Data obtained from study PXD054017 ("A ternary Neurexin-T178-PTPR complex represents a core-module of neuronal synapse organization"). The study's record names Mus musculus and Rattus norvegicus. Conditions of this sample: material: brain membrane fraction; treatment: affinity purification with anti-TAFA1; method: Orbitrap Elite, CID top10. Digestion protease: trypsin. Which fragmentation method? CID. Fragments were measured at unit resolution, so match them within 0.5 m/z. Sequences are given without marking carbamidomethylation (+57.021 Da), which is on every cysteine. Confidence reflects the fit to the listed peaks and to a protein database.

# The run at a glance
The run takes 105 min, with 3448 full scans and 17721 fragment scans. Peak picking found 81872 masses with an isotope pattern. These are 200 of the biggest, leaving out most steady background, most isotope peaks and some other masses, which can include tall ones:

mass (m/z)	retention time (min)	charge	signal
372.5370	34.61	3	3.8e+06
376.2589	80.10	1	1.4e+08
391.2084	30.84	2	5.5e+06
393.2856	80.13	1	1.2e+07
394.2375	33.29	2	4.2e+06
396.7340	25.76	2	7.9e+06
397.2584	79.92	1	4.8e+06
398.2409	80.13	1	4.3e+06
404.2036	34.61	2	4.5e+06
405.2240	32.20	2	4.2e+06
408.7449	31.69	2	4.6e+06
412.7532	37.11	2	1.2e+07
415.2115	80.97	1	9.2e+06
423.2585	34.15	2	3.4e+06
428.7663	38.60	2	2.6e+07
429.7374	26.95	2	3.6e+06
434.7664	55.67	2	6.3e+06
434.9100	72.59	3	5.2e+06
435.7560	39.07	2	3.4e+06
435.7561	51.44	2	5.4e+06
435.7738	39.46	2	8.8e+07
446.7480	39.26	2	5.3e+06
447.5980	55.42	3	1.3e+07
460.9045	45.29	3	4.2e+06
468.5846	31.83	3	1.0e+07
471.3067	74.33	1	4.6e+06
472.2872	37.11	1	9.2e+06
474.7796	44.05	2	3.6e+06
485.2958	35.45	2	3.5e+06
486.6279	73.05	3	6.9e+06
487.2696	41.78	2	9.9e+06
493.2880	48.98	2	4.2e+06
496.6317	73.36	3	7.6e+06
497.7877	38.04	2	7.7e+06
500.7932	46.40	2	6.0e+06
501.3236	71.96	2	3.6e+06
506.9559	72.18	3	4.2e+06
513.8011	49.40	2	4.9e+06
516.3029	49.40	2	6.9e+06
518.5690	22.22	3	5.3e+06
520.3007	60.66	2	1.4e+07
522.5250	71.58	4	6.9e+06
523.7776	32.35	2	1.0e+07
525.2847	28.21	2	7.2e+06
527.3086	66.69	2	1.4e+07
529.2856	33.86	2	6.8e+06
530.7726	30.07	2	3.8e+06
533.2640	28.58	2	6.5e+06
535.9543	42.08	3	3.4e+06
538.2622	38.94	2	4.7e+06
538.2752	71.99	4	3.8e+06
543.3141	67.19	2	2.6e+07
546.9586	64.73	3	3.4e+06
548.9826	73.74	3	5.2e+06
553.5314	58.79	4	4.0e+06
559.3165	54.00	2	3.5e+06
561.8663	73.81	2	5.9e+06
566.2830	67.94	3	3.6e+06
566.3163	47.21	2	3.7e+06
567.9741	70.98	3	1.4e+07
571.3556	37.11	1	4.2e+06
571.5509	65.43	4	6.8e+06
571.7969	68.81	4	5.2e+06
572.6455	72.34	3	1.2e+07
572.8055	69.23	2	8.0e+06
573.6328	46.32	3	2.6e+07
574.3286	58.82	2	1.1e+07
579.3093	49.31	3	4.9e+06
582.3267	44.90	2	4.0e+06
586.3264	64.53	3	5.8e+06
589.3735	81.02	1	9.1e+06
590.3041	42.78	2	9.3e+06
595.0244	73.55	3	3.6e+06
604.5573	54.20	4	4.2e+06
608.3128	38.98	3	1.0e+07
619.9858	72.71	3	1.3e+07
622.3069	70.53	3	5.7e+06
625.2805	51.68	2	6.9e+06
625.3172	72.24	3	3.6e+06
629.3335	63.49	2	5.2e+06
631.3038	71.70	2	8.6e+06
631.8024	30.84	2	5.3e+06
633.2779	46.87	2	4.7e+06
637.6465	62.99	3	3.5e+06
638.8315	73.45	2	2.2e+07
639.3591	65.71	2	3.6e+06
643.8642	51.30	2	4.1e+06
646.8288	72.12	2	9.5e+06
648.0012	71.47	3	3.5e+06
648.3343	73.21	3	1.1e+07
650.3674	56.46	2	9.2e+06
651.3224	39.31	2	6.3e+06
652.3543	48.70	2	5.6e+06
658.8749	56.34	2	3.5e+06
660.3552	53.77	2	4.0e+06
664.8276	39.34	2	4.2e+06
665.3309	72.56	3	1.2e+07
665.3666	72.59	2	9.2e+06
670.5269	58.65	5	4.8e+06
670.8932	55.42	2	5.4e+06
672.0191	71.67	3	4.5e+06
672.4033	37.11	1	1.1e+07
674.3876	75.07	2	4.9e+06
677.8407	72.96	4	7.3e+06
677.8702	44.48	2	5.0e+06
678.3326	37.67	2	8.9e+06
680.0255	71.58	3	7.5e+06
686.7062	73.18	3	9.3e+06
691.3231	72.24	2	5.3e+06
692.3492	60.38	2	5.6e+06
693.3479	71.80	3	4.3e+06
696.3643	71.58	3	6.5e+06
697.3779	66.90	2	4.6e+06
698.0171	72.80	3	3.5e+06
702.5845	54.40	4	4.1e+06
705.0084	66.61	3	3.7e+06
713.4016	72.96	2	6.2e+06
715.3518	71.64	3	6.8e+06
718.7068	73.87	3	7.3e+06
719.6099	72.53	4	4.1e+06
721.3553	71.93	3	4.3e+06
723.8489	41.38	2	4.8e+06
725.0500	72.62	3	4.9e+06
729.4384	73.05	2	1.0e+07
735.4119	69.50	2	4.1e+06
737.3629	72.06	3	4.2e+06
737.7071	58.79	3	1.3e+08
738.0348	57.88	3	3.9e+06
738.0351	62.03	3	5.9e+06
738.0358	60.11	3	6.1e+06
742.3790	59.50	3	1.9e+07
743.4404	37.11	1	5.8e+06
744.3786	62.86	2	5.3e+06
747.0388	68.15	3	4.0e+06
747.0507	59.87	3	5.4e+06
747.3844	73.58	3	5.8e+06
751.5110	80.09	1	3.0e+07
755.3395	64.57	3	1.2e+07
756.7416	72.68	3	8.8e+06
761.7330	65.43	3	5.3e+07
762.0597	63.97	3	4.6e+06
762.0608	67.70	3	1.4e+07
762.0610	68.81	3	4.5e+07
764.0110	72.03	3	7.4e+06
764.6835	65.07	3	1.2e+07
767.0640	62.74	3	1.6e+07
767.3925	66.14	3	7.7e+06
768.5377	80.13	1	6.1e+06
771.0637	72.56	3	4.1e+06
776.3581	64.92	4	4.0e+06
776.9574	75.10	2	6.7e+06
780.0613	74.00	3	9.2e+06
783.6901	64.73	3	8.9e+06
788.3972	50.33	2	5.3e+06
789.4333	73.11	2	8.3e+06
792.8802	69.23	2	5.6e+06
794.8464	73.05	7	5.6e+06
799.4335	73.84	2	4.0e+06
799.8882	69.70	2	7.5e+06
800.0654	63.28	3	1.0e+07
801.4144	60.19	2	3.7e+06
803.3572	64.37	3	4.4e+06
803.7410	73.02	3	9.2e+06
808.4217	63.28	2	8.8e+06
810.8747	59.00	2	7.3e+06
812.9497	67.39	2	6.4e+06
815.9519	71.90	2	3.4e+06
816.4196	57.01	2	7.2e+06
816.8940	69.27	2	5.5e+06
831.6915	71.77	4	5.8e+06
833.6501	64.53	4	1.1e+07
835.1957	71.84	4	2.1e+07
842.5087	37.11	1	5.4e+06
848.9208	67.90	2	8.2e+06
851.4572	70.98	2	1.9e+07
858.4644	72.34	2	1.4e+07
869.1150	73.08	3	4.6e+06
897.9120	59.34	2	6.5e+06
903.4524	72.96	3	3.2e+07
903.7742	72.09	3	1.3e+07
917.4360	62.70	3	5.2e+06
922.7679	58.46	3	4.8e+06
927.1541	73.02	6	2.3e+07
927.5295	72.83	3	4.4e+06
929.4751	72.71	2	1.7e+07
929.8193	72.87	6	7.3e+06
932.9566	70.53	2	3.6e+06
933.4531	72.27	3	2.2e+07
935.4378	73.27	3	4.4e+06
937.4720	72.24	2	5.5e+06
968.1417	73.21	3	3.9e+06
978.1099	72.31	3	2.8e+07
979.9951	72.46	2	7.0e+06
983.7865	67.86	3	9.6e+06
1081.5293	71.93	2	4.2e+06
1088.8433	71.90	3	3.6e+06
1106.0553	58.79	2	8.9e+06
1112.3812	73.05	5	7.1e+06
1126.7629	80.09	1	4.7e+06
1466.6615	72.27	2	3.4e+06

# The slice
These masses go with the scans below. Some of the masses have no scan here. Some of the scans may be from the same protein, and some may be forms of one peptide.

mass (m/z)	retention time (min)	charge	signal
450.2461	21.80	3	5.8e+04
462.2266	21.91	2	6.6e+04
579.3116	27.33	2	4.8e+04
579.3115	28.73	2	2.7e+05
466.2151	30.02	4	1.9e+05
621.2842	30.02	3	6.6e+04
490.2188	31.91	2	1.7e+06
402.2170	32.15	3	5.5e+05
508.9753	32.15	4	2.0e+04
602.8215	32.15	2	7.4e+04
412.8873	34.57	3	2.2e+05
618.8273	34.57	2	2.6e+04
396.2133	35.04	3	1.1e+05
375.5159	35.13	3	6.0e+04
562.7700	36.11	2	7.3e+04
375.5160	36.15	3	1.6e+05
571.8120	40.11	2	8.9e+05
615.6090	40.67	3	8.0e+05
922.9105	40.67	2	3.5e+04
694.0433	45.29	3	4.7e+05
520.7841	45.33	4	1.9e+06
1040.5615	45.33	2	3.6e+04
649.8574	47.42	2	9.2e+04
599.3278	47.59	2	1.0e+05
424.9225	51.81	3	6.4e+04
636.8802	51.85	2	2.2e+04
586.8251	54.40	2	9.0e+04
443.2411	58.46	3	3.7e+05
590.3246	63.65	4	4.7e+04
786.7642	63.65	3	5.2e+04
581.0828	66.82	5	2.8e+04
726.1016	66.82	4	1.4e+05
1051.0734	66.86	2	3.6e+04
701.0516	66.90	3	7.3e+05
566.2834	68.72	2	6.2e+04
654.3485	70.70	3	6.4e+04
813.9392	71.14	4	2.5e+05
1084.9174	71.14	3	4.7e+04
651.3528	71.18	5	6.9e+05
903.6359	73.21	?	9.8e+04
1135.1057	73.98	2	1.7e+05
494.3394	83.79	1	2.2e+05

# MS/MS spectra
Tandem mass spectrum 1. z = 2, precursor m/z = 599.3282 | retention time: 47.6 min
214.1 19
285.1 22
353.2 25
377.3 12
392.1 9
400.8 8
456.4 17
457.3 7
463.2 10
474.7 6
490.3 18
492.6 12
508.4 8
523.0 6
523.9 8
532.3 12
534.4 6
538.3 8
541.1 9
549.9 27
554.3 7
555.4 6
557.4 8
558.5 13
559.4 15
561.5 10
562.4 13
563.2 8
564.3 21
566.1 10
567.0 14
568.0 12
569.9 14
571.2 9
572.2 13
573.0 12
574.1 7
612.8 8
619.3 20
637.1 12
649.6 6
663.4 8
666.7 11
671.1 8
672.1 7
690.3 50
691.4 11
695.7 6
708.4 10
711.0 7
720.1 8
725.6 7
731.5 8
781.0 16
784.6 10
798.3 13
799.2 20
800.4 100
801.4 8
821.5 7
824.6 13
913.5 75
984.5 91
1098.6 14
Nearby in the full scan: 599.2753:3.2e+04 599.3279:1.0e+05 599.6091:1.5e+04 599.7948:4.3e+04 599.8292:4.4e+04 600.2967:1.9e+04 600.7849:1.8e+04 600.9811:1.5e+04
Call: unidentified

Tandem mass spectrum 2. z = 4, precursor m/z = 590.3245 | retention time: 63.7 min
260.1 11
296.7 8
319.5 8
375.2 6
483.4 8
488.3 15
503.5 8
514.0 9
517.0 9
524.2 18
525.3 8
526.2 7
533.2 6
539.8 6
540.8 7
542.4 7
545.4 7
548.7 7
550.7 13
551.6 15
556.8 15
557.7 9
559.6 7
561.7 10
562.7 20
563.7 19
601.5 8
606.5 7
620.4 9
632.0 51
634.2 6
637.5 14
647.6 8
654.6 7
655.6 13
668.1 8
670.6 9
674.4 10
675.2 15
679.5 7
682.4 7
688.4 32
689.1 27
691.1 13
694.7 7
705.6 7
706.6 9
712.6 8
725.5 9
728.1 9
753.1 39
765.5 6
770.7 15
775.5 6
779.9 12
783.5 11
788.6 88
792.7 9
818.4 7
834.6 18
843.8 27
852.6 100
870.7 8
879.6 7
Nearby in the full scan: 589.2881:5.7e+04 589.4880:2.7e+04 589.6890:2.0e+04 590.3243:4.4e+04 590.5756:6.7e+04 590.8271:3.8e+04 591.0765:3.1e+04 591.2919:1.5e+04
Call: EKVNALQAELTEKESSLIDLK - 99%
Protein: ERC protein 2 (Erc2, Q6PH08)
Fragment matches: y2 = 260.1 | y3 = 375.2 | y4 = 488.3 | y5 = 601.5 | y6 = 688.4 | y7 = 775.5 | y9²⁺ = 517.0 | y11²⁺ = 632.0 | y13²⁺ = 753.1 | y14²⁺ = 788.6 | y15²⁺ = 852.6 | b5 = 542.4 | b7 = 783.5 | b13²⁺ = 728.1 | b14²⁺ = 792.7 | b16²⁺ = 879.6 | b5-H2O = 524.2 | b6-H2O = 637.5 | b7-H2O = 765.5

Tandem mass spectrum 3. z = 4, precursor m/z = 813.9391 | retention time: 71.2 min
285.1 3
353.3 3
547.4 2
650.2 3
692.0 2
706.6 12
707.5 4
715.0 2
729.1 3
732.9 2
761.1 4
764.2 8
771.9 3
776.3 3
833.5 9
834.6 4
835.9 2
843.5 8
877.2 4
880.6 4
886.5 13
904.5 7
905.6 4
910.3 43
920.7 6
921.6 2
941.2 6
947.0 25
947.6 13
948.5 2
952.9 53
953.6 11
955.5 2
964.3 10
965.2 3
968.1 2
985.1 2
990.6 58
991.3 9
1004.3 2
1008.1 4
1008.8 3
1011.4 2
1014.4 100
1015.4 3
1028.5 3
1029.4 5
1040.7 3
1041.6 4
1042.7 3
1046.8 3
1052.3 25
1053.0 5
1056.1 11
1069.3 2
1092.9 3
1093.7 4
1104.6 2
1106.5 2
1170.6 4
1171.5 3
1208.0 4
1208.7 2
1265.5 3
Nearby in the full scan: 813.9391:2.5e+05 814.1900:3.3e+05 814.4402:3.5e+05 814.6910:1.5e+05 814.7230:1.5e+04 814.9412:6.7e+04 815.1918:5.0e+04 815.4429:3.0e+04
Call: VNALQAELTEKESSLIDLKEHASSLASAGLK - 99%
Protein: ERC protein 2 (Erc2, Q6PH08)
Fragment matches: y9 = 833.5 | y10 = 904.5 | y11 = 1041.6 | y12 = 1170.6 | y14²⁺ = 706.6 | y15²⁺ = 764.2 | y17²⁺ = 877.2 | y18²⁺ = 920.7 | y19²⁺ = 964.3 | y20²⁺ = 1028.5 | y21²⁺ = 1092.9 | y26³⁺ = 910.3 | y27³⁺ = 952.9 | y28³⁺ = 990.6 | b3 = 285.1 | y10-H2O or y25³⁺ = 886.5 | y30³⁺ or b10-NH3 = 1052.3 | y9 M+1 = 834.6 | y10 M+1 = 905.6 | y11 M+1 = 1042.7 | y12 M+1 = 1171.5

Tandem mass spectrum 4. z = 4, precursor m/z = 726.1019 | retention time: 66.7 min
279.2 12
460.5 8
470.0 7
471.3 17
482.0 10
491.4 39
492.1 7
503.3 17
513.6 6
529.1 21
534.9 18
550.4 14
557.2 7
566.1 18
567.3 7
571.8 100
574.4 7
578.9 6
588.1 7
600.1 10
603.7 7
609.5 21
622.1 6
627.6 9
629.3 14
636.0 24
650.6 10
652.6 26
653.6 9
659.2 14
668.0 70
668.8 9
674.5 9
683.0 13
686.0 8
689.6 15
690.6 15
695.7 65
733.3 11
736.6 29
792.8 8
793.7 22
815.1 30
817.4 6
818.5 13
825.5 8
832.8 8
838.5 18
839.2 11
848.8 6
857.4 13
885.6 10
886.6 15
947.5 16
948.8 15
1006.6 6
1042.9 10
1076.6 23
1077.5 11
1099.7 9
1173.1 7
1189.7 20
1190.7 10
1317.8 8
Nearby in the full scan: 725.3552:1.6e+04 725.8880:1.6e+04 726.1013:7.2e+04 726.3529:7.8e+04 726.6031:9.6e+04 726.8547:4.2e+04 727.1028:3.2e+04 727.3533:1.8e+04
Call: RREDSM(ox)VDNSQHLQIEELMNALEK - 99%
Protein: ERC protein 2 (Erc2, Q6PH08)
Fragment matches: y4 = 460.5 | y5 = 574.4 | y7 = 818.5 | y8 = 947.5 | y9 = 1076.6 | y10 = 1189.7 | y11 = 1317.8 | y17²⁺ = 1006.6 | y20²⁺ = 1173.1 | b4²⁺ = 279.2 | b8²⁺ = 503.3 | b11²⁺ = 668.0 | b12²⁺ = 736.6 | b12³⁺ = 491.4 | b13²⁺ = 792.8 | b14²⁺ = 857.4 | b14³⁺ = 571.8 | b15³⁺ = 609.5 | b16³⁺ = 652.6 | b17²⁺ = 1042.9 | b17³⁺ = 695.7 | b18³⁺ = 733.3 | b20³⁺ = 815.1 | y9 M+1 = 1077.5 | y10 M+1 = 1190.7

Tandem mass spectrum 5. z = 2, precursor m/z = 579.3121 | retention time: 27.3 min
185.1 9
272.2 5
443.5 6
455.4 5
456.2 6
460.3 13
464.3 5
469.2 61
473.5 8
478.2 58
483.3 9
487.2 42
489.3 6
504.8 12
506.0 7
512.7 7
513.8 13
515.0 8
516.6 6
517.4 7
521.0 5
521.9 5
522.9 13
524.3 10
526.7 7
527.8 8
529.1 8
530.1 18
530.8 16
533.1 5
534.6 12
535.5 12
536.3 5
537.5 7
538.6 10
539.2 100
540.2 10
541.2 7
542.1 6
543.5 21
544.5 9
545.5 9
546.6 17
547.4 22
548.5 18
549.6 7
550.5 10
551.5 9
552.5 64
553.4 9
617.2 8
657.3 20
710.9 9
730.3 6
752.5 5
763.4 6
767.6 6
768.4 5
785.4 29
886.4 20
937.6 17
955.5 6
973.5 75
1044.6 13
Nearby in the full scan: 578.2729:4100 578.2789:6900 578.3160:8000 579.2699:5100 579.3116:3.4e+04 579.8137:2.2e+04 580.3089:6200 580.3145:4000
Call: LASTQQS(-h2o)LAEK - 70% / LASTQQSLAE(-h2o)K - 5% / anything else - 25%
The fragments leave the site open.
Protein: ERC protein 2 (Erc2, Q6PH08), if the peptide is right
Fragment matches (best match): y4 = 460.3 | y6 = 657.3 | y7 = 785.4 | y8 = 886.4 | y9 = 973.5 | y9²⁺ = 487.2 | y10 = 1044.6 | y10²⁺ = 522.9 | b2 = 185.1 | b3 = 272.2 | y9-H2O = 955.5 | y10-H2O²⁺ = 513.8 | b5-H2O = 483.3

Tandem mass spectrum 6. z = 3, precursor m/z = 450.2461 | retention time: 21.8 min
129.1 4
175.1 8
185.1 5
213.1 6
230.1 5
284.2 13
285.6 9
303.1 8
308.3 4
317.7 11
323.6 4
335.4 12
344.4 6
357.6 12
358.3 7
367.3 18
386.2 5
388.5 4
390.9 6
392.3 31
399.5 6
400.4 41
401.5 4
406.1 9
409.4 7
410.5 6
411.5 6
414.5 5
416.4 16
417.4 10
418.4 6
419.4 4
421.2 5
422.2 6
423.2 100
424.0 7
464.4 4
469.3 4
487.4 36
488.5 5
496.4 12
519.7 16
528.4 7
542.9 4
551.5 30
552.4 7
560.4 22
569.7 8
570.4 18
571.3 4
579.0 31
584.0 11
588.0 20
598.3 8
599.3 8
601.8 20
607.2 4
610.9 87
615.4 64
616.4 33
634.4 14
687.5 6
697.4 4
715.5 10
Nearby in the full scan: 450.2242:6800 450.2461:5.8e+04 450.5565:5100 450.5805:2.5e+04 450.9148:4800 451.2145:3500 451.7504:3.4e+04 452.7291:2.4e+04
Call: KTQEEVM(ox)ALKR - 99%
Protein: ERC protein 2 (Erc2, Q6PH08)
Fragment matches: y3 = 416.4 | y5 = 634.4 | y5²⁺ = 317.7 | y6²⁺ = 367.3 | y8²⁺ = 496.4 | y9²⁺ = 560.4 | y10²⁺ = 610.9 | b6 = 715.5 | b10²⁺ = 588.0 | b10³⁺ = 392.3 | y9-H2O²⁺ = 551.5 | b6-H2O = 697.4 | b10-H2O²⁺ = 579.0 | b4 or y4 = 487.4

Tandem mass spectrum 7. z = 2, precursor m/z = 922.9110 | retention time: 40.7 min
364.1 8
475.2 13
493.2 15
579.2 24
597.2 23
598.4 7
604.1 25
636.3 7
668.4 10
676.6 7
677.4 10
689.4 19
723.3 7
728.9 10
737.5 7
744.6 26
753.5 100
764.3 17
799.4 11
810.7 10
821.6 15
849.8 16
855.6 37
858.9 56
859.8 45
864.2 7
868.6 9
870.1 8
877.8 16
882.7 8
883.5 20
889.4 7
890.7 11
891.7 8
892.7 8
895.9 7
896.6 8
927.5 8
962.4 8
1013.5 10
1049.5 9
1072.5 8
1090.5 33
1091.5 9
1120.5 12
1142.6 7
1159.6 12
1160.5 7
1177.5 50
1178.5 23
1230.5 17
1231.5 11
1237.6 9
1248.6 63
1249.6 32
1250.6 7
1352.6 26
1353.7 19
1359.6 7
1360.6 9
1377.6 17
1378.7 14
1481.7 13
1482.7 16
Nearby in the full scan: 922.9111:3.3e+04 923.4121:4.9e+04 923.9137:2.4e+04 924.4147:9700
Call: (pyro)-QLDKEASYYRDECGK - 99%
Protein: ERC protein 2 (Erc2, Q6PH08)
Fragment matches: y3 = 364.1 | y4 = 493.2 | y6 = 764.3 | y7 = 927.5 | y8 = 1090.5 | y9 = 1177.5 | y10 = 1248.6 | y11 = 1377.6 | y11²⁺ = 689.4 | y12²⁺ = 753.5 | b5 = 597.2 | b6 = 668.4 | b10 = 1237.6 | b11 = 1352.6 | b12 = 1481.7 | b13²⁺ = 821.6 | y4-H2O = 475.2 | y8-H2O = 1072.5 | y10-H2O = 1230.5 | y11-H2O = 1359.6 | y11-NH3 = 1360.6 | b5-H2O = 579.2 | b5 M+1 = 598.4 | y8 M+1 = 1091.5 | y9 M+1 = 1178.5 | y10 M+1 = 1249.6 | b11 M+1 = 1353.7 | y11 M+1 = 1378.7

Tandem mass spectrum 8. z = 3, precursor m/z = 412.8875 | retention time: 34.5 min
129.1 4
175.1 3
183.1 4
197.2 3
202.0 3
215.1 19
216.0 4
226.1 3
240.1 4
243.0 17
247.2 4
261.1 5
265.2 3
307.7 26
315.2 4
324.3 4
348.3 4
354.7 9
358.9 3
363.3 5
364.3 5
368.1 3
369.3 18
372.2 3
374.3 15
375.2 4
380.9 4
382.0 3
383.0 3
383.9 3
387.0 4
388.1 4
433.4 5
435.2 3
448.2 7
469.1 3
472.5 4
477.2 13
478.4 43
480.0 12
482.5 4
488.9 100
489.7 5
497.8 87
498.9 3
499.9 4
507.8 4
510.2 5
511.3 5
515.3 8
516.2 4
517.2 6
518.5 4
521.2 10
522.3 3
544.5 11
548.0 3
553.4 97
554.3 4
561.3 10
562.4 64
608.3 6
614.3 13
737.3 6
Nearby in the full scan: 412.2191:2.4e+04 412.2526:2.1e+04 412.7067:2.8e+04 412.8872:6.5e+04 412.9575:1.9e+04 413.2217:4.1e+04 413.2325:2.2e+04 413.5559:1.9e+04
Call: LEEKESFLNK - 99%
Protein: ERC protein 2 (Erc2, Q6PH08)
Fragment matches: y2 = 261.1 | y3 = 374.3 | y4 = 521.2 | y5 = 608.3 | y6 = 737.3 | y6²⁺ = 369.3 | y8²⁺ = 497.8 | y9²⁺ = 562.4 | b2 = 243.0 | b3 = 372.2 | b8²⁺ = 488.9 | y9-H2O²⁺ = 553.4 | b8-H2O²⁺ = 480.0 | a2 = 215.1 | y3 M+1 = 375.2 | y4 M+1 = 522.3

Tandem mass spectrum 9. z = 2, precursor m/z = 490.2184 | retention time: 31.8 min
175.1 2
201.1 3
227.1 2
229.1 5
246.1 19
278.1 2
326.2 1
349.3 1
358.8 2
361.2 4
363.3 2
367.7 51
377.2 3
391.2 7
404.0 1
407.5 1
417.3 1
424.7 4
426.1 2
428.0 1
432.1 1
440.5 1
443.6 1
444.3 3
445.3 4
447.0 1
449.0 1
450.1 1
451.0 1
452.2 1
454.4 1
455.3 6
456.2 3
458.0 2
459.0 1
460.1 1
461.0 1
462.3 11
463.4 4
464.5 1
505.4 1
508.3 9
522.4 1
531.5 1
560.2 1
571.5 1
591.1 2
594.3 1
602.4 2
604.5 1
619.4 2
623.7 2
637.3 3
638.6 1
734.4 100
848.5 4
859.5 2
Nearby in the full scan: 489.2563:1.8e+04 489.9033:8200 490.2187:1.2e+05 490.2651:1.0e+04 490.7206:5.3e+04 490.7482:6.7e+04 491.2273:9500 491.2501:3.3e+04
Call: MNPEFADR - 99%
Protein: ERC protein 2 (Erc2, Q6PH08)
Fragment matches: y1 = 175.1 | y3 = 361.2 | y4 = 508.3 | y5 = 637.3 | y6 = 734.4 | y6²⁺ = 367.7 | y7 = 848.5 | y7²⁺ = 424.7 | b2 = 246.1 | b2-NH3 = 229.1 | b4-NH3 = 455.3 | b5-NH3 = 602.4 | a4 = 444.3

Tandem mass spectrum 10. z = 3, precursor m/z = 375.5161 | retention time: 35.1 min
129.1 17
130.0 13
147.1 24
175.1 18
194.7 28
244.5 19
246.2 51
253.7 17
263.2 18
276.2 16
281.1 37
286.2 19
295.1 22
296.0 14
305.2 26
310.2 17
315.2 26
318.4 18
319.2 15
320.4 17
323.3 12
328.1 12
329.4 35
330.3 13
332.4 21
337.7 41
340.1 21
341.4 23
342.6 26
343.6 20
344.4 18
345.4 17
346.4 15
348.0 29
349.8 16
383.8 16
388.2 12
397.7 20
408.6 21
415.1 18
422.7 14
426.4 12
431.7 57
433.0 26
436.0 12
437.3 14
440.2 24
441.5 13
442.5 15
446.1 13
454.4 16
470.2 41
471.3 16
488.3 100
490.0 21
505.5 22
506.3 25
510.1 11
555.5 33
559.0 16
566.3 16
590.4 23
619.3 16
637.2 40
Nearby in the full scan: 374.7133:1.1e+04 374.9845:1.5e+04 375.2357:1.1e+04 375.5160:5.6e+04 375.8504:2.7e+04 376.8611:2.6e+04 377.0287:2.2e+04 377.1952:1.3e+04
Call: DM(ox)KDMLEVK - 99%
Protein: ERC protein 2 (Erc2, Q6PH08)
Fragment matches: y1 = 147.1 | y2 = 246.2 | y4 = 488.3 | y5 = 619.3 | y7²⁺ = 431.7 | y8²⁺ = 505.5 | b4 = 506.3 | b4²⁺ = 253.7 | b5 = 637.2 | b7²⁺ = 440.2 | b8²⁺ = 490.0 | y1-H2O = 129.1 | y5²⁺ or b5-H2O²⁺ = 310.2

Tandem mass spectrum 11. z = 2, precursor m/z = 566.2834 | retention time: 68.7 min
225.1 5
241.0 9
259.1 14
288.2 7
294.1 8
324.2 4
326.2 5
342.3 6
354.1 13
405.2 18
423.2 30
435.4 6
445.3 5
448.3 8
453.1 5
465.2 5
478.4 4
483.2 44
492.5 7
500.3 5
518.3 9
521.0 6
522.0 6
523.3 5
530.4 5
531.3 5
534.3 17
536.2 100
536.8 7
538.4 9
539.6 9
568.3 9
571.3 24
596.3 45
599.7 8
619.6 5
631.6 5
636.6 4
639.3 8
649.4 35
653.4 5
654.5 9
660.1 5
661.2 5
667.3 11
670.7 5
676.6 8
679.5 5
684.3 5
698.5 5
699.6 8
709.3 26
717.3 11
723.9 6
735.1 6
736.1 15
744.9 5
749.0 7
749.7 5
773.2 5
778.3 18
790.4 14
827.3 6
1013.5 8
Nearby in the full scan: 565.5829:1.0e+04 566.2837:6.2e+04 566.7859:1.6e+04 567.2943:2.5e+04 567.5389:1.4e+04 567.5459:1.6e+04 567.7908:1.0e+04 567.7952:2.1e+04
Call: (pyro)-QLEEILEM(ox)K - 99%
Protein: ERC protein 2 (Erc2, Q6PH08)
Fragment matches: y2 = 294.1 | y3 = 423.2 | y4 = 536.2 | y5 = 649.4 | y6 = 778.3 | b2 = 225.1 | b3 = 354.1 | b4 = 483.2 | b5 = 596.3 | b6 = 709.3 | y3-H2O = 405.2 | y4-H2O = 518.3 | b4-H2O = 465.2 | a3 = 326.2

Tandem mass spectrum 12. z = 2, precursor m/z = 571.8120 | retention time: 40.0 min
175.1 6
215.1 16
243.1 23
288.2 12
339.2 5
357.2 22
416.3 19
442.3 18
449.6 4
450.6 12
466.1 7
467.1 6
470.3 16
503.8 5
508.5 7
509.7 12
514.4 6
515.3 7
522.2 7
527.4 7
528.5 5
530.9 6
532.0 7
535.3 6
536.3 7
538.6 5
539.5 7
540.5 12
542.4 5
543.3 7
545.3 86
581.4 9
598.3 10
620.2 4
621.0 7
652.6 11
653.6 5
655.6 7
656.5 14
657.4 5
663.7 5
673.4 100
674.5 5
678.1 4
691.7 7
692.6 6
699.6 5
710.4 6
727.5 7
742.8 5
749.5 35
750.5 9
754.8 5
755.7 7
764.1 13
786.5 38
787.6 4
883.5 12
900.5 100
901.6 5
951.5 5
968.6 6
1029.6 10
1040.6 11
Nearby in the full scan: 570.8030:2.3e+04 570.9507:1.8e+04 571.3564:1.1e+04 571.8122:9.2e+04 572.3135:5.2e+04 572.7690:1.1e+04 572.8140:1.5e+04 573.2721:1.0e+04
Call: IENLQEQLR - 99%
Protein: ERC protein 2 (Erc2, Q6PH08) (or a close relative)
Fragment matches: y1 = 175.1 | y2 = 288.2 | y3 = 416.3 | y4 = 545.3 | y5 = 673.4 | y6 = 786.5 | y7 = 900.5 | y7²⁺ = 450.6 | y8 = 1029.6 | y8²⁺ = 515.3 | b2 = 243.1 | b3 = 357.2 | b4 = 470.3 | b5 = 598.3 | b8 = 968.6 | y4-H2O = 527.4 | y7-NH3 = 883.5 | b3-H2O = 339.2 | b5-NH3 = 581.4 | b6-NH3 = 710.4 | b8-NH3 = 951.5 | a2 = 215.1 | y5 M+1 = 674.5 | y6 M+1 = 787.6 | y7 M+1 = 901.6

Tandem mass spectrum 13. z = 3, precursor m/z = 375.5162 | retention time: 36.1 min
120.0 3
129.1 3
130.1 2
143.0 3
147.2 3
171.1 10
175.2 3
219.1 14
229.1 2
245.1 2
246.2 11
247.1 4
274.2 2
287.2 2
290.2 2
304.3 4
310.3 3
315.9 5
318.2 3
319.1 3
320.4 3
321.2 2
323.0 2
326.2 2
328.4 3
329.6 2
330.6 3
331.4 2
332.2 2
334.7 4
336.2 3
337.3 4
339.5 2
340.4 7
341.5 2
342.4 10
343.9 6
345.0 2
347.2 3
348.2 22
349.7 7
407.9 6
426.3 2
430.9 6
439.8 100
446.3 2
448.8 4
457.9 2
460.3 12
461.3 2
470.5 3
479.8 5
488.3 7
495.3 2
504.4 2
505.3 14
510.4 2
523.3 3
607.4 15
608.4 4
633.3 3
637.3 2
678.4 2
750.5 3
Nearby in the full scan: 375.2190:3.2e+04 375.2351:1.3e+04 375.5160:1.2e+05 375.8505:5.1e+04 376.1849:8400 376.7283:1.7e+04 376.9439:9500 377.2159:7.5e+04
Same precursor as scan 10. A modification may sit on another residue here, which would move the fragments between the two sites. Shared peaks include scan 10's b5, y1, y2, y4 and y8²⁺.
Call: DMKDM(ox)LEVK - 99%
Protein: ERC protein 2 (Erc2, Q6PH08)
Fragment matches: y1 = 147.2 | y2 = 246.2 | y4 = 488.3 | y5²⁺ = 318.2 | y7²⁺ = 439.8 | y8²⁺ = 505.3 | b5 = 637.3 | b5²⁺ = 319.1 | a2 = 219.1 | a3 = 347.2

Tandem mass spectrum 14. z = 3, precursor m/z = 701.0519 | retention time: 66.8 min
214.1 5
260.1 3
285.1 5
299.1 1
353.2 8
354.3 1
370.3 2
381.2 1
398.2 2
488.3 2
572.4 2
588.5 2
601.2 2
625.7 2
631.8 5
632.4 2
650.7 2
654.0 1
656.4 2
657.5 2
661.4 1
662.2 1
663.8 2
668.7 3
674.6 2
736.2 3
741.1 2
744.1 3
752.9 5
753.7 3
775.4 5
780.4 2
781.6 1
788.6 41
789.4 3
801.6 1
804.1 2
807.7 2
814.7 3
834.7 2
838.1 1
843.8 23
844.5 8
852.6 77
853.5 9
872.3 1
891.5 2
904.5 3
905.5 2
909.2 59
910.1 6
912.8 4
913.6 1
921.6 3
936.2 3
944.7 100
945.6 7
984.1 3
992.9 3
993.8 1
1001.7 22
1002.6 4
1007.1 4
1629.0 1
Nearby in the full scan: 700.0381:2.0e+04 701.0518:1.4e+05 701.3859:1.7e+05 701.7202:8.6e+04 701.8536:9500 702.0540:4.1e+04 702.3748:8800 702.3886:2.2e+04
Relative to scan 2, the neutral mass is about 257.14 Da lighter. The peaks in common include scan 2's y2, y5, y7, y11²⁺, y13²⁺, y14²⁺ and y15²⁺. Shifted by that mass, divided by the ion's charge: scan 2's b5 to 285.1 (b3 here), b14²⁺ to 663.8 (b12²⁺ here).
Call: VNALQAELTEKESSLIDLK - 99%
Protein: ERC protein 2 (Erc2, Q6PH08)
Fragment matches: y2 = 260.1 | y5 = 601.2 | y7 = 775.4 | y8 = 904.5 | y11²⁺ = 631.8 | y13²⁺ = 752.9 | y14²⁺ = 788.6 | y15²⁺ = 852.6 | y16²⁺ = 909.2 | y17²⁺ = 944.7 | y18²⁺ = 1001.7 | b2 = 214.1 | b3 = 285.1 | b12²⁺ = 663.8 | b15²⁺ = 807.7 | b17²⁺ = 921.6 | y13-H2O²⁺ = 744.1 | y15-H2O²⁺ = 843.8 | y8 M+1 = 905.5

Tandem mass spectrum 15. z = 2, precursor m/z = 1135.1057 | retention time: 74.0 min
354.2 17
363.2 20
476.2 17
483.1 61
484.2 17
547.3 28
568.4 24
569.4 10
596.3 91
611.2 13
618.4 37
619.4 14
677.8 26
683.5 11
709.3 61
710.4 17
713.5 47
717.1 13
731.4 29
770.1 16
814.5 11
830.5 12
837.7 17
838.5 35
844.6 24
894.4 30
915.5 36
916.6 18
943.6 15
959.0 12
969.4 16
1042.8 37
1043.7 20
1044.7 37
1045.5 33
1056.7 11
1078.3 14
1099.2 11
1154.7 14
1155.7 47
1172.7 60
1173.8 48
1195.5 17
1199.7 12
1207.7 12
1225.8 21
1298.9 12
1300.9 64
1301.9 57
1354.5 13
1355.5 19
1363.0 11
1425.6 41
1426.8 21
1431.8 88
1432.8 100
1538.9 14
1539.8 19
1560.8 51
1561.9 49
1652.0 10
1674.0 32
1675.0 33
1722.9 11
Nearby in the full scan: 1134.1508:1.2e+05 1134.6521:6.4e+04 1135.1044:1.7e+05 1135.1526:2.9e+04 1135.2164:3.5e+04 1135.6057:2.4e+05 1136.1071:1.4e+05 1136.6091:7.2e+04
Compared with scan 11, this peptide measures about 1137.64 Da heavier. Shared peaks include that scan's b3, b4, b5 and b6. Shifted by that mass: that scan's y2 to 1431.8 (y13 here), y3 to 1560.8 (y14 here), y4 to 1674.0 (y15 here).
Call: (pyro)-QLEEILEMKQEALLAAISEK - 99%
Protein: ERC protein 2 (Erc2, Q6PH08)
Fragment matches: y3 = 363.2 | y4 = 476.2 | y5 = 547.3 | y6 = 618.4 | y7 = 731.4 | y8 = 844.6 | y9 = 915.5 | y10 = 1044.7 | y11 = 1172.7 | y12 = 1300.9 | y13 = 1431.8 | y14 = 1560.8 | y15 = 1674.0 | y15²⁺ = 837.7 | y16²⁺ = 894.4 | b3 = 354.2 | b4 = 483.1 | b5 = 596.3 | b6 = 709.3 | b7 = 838.5 | b8 = 969.4 | b10 = 1225.8 | b11²⁺ = 677.8 | b12 = 1425.6 | b13 = 1538.9 | b13²⁺ = 770.1 | b15 = 1722.9 | y11-H2O = 1154.7 | y11-NH3 = 1155.7 | a5 = 568.4 | b4 M+1 = 484.2 | y6 M+1 = 619.4 | b6 M+1 = 710.4 | y9 M+1 = 916.6 | y11 M+1 = 1173.8 | y12 M+1 = 1301.9 | y14 M+1 = 1561.9 | y15 M+1 = 1675.0

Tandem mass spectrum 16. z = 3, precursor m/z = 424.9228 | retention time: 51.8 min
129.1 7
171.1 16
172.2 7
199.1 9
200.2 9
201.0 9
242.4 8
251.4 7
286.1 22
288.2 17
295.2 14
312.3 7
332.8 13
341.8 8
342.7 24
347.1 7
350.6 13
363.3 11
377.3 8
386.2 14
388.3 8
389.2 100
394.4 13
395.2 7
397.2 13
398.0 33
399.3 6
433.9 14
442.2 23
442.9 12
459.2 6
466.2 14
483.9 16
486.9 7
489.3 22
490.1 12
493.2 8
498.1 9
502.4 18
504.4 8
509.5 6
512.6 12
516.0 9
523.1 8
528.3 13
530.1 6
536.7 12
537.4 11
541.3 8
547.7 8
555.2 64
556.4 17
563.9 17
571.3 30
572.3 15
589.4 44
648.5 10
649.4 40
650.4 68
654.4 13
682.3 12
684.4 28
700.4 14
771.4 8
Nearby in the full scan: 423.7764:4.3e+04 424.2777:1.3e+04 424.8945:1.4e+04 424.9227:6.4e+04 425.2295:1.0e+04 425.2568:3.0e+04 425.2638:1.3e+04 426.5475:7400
Call: KIAELESLTLR - 99%
Protein: ERC protein 2 (Erc2, Q6PH08)
Fragment matches: y2 = 288.2 | y3 = 389.2 | y4 = 502.4 | y5 = 589.4 | b4 = 442.2 | b5 = 555.2 | b6 = 684.4 | b6²⁺ = 342.7 | b7 = 771.4 | b7²⁺ = 386.2 | b8²⁺ = 442.9 | b9²⁺ = 493.2 | b7-H2O²⁺ = 377.3 | y5²⁺ or b3-H2O = 295.2 | b5 M+1 = 556.4

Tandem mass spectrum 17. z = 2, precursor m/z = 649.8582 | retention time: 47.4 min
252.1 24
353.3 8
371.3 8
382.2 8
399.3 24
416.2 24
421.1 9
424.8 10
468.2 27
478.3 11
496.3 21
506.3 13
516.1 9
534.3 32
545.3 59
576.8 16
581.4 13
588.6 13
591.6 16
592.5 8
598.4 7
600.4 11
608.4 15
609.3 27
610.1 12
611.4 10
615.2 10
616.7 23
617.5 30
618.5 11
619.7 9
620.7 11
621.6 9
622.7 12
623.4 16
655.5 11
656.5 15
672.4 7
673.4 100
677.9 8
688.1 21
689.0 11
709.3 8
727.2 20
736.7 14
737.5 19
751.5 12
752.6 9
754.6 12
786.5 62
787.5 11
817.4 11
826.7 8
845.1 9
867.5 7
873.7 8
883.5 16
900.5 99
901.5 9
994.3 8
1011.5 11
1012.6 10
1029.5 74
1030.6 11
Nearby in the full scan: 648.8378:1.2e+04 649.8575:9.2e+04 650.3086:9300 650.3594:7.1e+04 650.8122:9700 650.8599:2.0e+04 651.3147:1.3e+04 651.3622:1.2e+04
Against scan 12, the neutral mass is about 156.09 Da heavier. Shared peaks include scan 12's y3, y4, y5, y6, y7 and y8. Moved by the same mass: scan 12's b2 to 399.3 (b3 here), b5 to 754.6 (b6 here).
Call: K(fo)IENLQEQLR - 60% / (fo)-KIENLQEQLR - 30%
The fragments leave the site open.
Protein: ERC protein 2 (Erc2, Q6PH08) (or a close relative)
Fragment matches (best match): y3 = 416.2 | y4 = 545.3 | y5 = 673.4 | y6 = 786.5 | y7 = 900.5 | y8 = 1029.5 | b3 = 399.3 | b6 = 754.6 | b7 = 883.5 | b8 = 1011.5 | b2-H2O = 252.1 | b3-NH3 = 382.2 | b4-NH3 = 496.3 | b5-H2O = 608.4 | b5-NH3 = 609.3 | a3 = 371.3 | a5 = 598.4 | b5-NH3 M+1 = 610.1 | y6 M+1 = 787.5 | y7 M+1 = 901.5 | y8 M+1 = 1030.6

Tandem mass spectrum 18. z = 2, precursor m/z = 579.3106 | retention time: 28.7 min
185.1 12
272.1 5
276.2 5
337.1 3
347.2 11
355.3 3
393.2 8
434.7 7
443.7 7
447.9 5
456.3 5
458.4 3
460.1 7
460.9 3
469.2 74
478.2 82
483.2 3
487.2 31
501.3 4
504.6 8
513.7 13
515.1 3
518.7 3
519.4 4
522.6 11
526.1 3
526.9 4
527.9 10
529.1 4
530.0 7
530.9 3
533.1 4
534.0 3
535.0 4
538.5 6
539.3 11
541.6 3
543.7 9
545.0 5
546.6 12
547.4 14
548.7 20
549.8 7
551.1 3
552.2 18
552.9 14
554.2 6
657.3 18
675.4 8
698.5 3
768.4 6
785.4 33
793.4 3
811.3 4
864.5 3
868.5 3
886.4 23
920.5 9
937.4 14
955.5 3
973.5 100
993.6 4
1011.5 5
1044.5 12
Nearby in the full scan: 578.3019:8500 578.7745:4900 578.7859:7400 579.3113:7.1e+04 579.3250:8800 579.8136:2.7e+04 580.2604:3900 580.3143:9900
Call: LASTQQS(-h2o)LAEK - 55% / LAST(-h2o)QQSLAEK - 5% / anything else - 40%
The fragments leave the site open.
Protein: ERC protein 2 (Erc2, Q6PH08), if the peptide is right
Fragment matches (best match): y2 = 276.2 | y3 = 347.2 | y6 = 657.3 | y7 = 785.4 | y7²⁺ = 393.2 | y8 = 886.4 | y8²⁺ = 443.7 | y9 = 973.5 | y9²⁺ = 487.2 | y10 = 1044.5 | y10²⁺ = 522.6 | b2 = 185.1 | b3 = 272.1 | b5 = 501.3 | b10 = 1011.5 | y7-NH3 = 768.4 | y8-H2O = 868.5 | y9-H2O = 955.5 | y9-H2O²⁺ = 478.2 | y10-H2O²⁺ = 513.7 | b4-H2O = 355.3 | b5-H2O = 483.2 | b8-H2O = 793.4 | b9-H2O = 864.5

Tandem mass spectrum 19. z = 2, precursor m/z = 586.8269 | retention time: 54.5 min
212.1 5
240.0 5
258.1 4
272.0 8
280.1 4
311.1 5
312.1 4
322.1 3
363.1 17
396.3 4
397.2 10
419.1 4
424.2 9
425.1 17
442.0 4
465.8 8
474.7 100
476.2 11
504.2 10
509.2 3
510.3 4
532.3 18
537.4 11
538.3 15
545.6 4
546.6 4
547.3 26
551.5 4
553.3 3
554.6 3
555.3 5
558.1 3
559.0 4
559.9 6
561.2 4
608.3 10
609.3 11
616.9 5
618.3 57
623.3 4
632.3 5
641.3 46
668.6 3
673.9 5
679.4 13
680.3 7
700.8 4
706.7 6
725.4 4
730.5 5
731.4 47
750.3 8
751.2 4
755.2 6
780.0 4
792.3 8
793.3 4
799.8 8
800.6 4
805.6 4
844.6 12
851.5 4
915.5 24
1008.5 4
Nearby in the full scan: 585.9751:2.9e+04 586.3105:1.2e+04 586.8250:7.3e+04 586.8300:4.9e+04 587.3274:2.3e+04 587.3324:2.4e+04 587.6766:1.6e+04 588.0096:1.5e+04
Against scan 15, the neutral mass is about 1096.56 Da lighter. Recurring here: scan 15's y3, y4, y5, y6, y7, y8 and y9.
Call: QEALLAAISEK - 90%
Protein: ERC protein 2 (Erc2, Q6PH08) (or a close relative)
Fragment matches: y3 = 363.1 | y4 = 476.2 | y5 = 547.3 | y6 = 618.3 | y7 = 731.4 | y8 = 844.6 | y9 = 915.5 | b5 = 555.3 | b2-H2O = 240.0 | b3-H2O = 311.1 | b4-H2O = 424.2 | b4-NH3 = 425.1 | b5-H2O = 537.4 | b5-NH3 = 538.3 | b6-H2O = 608.3 | b6-NH3 = 609.3 | b7-H2O = 679.4 | b10-H2O = 1008.5

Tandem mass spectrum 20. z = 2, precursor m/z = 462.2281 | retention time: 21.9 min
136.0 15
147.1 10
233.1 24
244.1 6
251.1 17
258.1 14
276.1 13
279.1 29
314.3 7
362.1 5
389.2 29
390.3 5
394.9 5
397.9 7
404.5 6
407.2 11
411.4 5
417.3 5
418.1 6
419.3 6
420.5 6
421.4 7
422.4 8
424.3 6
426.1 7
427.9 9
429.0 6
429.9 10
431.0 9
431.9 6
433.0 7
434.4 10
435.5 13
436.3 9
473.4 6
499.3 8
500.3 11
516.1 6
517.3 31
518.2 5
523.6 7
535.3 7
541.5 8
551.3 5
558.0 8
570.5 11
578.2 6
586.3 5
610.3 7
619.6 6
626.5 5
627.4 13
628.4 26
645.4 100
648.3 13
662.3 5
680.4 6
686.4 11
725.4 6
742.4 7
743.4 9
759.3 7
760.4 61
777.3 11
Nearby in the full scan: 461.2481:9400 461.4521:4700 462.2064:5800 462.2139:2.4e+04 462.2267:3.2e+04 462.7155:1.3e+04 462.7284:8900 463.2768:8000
Call: YN(deam)QQLEK - 98%
Protein: ERC protein 2 (Erc2, Q6PH08)
Fragment matches: y1 = 147.1 | y2 = 276.1 | y4 = 517.3 | y5 = 645.4 | y6 = 760.4 | b2 = 279.1 | b3 = 407.2 | b4 = 535.3 | b5 = 648.3 | b6 = 777.3 | y2-H2O = 258.1 | y4-H2O = 499.3 | y5-NH3 = 628.4 | y6-H2O = 742.4 | y6-NH3 = 743.4 | b6-H2O = 759.3 | a2 = 251.1 | b3-H2O or y3 = 389.2

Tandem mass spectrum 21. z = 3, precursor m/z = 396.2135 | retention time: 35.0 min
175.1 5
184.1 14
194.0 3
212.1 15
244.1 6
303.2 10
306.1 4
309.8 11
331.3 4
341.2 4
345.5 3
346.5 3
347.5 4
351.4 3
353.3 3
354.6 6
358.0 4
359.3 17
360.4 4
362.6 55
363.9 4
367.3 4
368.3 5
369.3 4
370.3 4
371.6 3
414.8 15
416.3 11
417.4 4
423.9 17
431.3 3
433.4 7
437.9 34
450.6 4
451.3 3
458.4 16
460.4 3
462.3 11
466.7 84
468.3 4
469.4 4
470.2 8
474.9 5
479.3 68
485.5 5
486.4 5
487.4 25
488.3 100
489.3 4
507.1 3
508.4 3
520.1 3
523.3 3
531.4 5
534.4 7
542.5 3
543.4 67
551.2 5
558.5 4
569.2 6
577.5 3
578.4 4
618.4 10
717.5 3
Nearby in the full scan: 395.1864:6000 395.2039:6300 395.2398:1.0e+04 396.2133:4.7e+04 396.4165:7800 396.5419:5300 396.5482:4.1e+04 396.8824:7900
Call: no reliable match

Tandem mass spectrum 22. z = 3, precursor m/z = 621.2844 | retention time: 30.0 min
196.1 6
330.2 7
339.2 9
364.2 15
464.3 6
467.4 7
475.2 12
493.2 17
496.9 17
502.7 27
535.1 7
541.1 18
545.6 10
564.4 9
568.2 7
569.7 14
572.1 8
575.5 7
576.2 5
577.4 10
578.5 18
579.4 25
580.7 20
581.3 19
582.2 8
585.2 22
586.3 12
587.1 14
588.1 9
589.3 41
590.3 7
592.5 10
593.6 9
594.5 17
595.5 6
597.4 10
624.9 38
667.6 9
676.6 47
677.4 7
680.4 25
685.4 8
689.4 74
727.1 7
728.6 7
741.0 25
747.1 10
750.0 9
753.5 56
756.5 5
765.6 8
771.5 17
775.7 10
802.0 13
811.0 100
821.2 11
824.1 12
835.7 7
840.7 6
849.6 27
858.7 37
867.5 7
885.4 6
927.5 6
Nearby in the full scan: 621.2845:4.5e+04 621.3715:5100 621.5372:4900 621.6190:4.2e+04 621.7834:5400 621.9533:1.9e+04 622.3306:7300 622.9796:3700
Relative to scan 7, this peptide measures about 17.02 Da heavier. Recurring here: scan 7's y3, y4, y7, y11²⁺ and y12²⁺.
Call: QLDKEASYYRDECGK - 99%
Protein: ERC protein 2 (Erc2, Q6PH08)
Fragment matches: y3 = 364.2 | y4 = 493.2 | y7 = 927.5 | y7²⁺ = 464.3 | y8²⁺ = 545.6 | y9²⁺ = 589.3 | y10²⁺ = 624.9 | y11²⁺ = 689.4 | y12²⁺ = 753.5 | y13²⁺ = 811.0 | y14²⁺ = 867.5 | b12²⁺ = 750.0 | b14²⁺ = 858.7 | y4-H2O = 475.2 | y13-H2O²⁺ = 802.0 | b3-H2O = 339.2 | b4-H2O = 467.4 | b5-NH3 = 597.4 | b12-H2O²⁺ = 741.0

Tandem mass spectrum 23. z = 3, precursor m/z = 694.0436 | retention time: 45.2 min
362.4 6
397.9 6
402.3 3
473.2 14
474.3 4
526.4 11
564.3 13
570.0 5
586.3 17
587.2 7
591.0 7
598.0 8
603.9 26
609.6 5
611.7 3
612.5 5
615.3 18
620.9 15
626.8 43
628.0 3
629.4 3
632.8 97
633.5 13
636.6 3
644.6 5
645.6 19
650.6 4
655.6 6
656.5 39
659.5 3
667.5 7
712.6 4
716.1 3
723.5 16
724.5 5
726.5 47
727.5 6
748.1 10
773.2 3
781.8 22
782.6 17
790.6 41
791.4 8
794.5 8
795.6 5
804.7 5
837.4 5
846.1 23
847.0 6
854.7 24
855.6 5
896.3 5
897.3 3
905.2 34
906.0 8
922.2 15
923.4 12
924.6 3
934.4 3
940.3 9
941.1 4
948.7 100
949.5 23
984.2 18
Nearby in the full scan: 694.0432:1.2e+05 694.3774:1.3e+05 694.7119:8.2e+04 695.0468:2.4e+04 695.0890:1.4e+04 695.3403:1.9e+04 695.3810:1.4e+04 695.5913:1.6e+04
Call: LASTQQSLAEKEAHLANLR - 99%
Protein: ERC protein 2 (Erc2, Q6PH08)
Fragment matches: y3 = 402.3 | y4 = 473.2 | y5 = 586.3 | y6 = 723.5 | y7 = 794.5 | y9²⁺ = 526.4 | y11²⁺ = 626.8 | y13²⁺ = 726.5 | y14²⁺ = 790.6 | y15²⁺ = 854.7 | y16²⁺ = 905.2 | y16³⁺ = 603.9 | y17²⁺ = 948.7 | y17³⁺ = 632.8 | y18²⁺ = 984.2 | y18³⁺ = 656.5 | b6 = 629.4 | b14²⁺ = 748.1 | y4 M+1 = 474.3 | y5 M+1 = 587.2 | y6 M+1 = 724.5 | y7 M+1 = 795.6

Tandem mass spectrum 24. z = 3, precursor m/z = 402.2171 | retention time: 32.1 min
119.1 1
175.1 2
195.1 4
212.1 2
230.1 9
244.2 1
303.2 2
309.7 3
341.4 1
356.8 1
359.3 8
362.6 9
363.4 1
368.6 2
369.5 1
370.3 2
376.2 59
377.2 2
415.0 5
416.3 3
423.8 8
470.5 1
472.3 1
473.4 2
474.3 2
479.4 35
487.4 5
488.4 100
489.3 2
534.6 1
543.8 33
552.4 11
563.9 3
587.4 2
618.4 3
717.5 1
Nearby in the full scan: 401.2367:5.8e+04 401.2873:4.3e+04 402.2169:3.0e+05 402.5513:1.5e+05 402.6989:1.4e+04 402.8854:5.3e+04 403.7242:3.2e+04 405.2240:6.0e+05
Call: TQEEVMALKR - 99%
Protein: ERC protein 2 (Erc2, Q6PH08)
Fragment matches: y3 = 416.3 | y4 = 487.4 | y5 = 618.4 | y5²⁺ = 309.7 | y7²⁺ = 423.8 | y9²⁺ = 552.4 | b2 = 230.1 | y7-H2O²⁺ = 415.0 | y8-H2O²⁺ = 479.4 | y9-H2O³⁺ = 362.6 | b2-H2O = 212.1 | y8²⁺ or b4 = 488.4

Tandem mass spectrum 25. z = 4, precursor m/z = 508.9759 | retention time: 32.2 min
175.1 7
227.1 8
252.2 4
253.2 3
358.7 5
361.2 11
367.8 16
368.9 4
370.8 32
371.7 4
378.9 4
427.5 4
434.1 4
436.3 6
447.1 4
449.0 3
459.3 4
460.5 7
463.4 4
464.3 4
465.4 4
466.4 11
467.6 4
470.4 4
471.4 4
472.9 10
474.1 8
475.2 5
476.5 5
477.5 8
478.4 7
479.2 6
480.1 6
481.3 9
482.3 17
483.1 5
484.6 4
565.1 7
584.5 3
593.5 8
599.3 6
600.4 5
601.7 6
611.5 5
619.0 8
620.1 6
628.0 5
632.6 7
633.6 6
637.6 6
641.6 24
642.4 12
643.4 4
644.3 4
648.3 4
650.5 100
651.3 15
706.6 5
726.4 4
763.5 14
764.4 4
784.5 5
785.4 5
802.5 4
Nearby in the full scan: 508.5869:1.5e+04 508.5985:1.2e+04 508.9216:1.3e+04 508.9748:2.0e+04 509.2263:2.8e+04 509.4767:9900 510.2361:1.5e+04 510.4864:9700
Compared with scan 9, the neutral mass is about 1053.45 Da heavier. Recurring here: scan 9's y1, y3 and y6²⁺.
Call: AHNIEDDSRM(ox)NPEFADR - 98%
Protein: ERC protein 2 (Erc2, Q6PH08)
Fragment matches: y1 = 175.1 | y3 = 361.2 | y6²⁺ = 367.8 | b4 = 436.3 | b11²⁺ = 650.5 | b12³⁺ = 466.4 | b13²⁺ = 763.5 | b11-H2O²⁺ or b11-NH3²⁺ = 641.6

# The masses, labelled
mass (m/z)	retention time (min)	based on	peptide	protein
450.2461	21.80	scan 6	KTQEEVM(ox)ALKR	Erc2
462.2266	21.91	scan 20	YN(deam)QQLEK	Erc2
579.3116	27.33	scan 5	LASTQQS(-h2o)LAEK (uncertain)	Erc2, if the peptide is right
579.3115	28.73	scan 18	LASTQQS(-h2o)LAEK (uncertain)	Erc2, if the peptide is right
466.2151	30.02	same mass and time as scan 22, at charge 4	QLDKEASYYRDECGK	Erc2
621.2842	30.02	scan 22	QLDKEASYYRDECGK	Erc2
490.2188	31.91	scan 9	MNPEFADR	Erc2
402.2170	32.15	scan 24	TQEEVMALKR	Erc2
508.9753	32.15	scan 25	AHNIEDDSRM(ox)NPEFADR	Erc2
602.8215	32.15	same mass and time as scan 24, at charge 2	TQEEVMALKR	Erc2
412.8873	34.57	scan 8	LEEKESFLNK	Erc2
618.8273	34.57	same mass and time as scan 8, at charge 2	LEEKESFLNK	Erc2
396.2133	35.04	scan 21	not assigned	-
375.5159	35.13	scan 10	DM(ox)KDMLEVK	Erc2
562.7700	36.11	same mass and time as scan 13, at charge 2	DMKDM(ox)LEVK	Erc2
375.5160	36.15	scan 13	DMKDM(ox)LEVK	Erc2
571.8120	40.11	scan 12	IENLQEQLR	Erc2 (or a close relative)
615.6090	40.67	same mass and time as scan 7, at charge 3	(pyro)-QLDKEASYYRDECGK	Erc2
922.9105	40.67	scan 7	(pyro)-QLDKEASYYRDECGK	Erc2
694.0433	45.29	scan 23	LASTQQSLAEKEAHLANLR	Erc2
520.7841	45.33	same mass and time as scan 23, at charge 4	LASTQQSLAEKEAHLANLR	Erc2
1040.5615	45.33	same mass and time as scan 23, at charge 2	LASTQQSLAEKEAHLANLR	Erc2
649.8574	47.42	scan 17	K(fo)IENLQEQLR (site uncertain)	Erc2 (or a close relative)
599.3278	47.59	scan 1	not assigned	-
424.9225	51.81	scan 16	KIAELESLTLR	Erc2
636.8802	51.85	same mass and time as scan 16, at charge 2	KIAELESLTLR	Erc2
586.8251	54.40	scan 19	QEALLAAISEK	Erc2 (or a close relative)
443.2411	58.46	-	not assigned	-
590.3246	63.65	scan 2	EKVNALQAELTEKESSLIDLK	Erc2
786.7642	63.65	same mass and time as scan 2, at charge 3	EKVNALQAELTEKESSLIDLK	Erc2
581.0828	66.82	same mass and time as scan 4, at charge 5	RREDSM(ox)VDNSQHLQIEELMNALEK	Erc2
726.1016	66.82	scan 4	RREDSM(ox)VDNSQHLQIEELMNALEK	Erc2
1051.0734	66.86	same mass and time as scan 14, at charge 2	VNALQAELTEKESSLIDLK	Erc2
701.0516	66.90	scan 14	VNALQAELTEKESSLIDLK	Erc2
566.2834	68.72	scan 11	(pyro)-QLEEILEM(ox)K	Erc2
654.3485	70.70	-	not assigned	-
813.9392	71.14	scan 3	VNALQAELTEKESSLIDLKEHASSLASAGLK	Erc2
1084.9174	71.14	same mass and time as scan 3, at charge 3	VNALQAELTEKESSLIDLKEHASSLASAGLK	Erc2
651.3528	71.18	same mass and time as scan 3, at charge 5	VNALQAELTEKESSLIDLKEHASSLASAGLK	Erc2
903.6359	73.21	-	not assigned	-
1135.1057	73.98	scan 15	(pyro)-QLEEILEMKQEALLAAISEK	Erc2
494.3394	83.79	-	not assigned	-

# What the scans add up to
- Scans 2, 3, 4, 6, 7, 8, 9, 10, 11, 12, 13, 14, 15, 16, 17, 19, 20, 22, 23, 24 and 25: 19 peptides of ERC protein 2 (Erc2, Q6PH08). These scans cover residues 499-508, 529-537, 547-556, 627-659, 688-704, 707-721, 746-756, 770-776, 788-811, 823-841, 847-866 and 882-892 of its 957 residues. 3 of the peptides could also come from a close relative. Scans 5 and 18 may belong here too.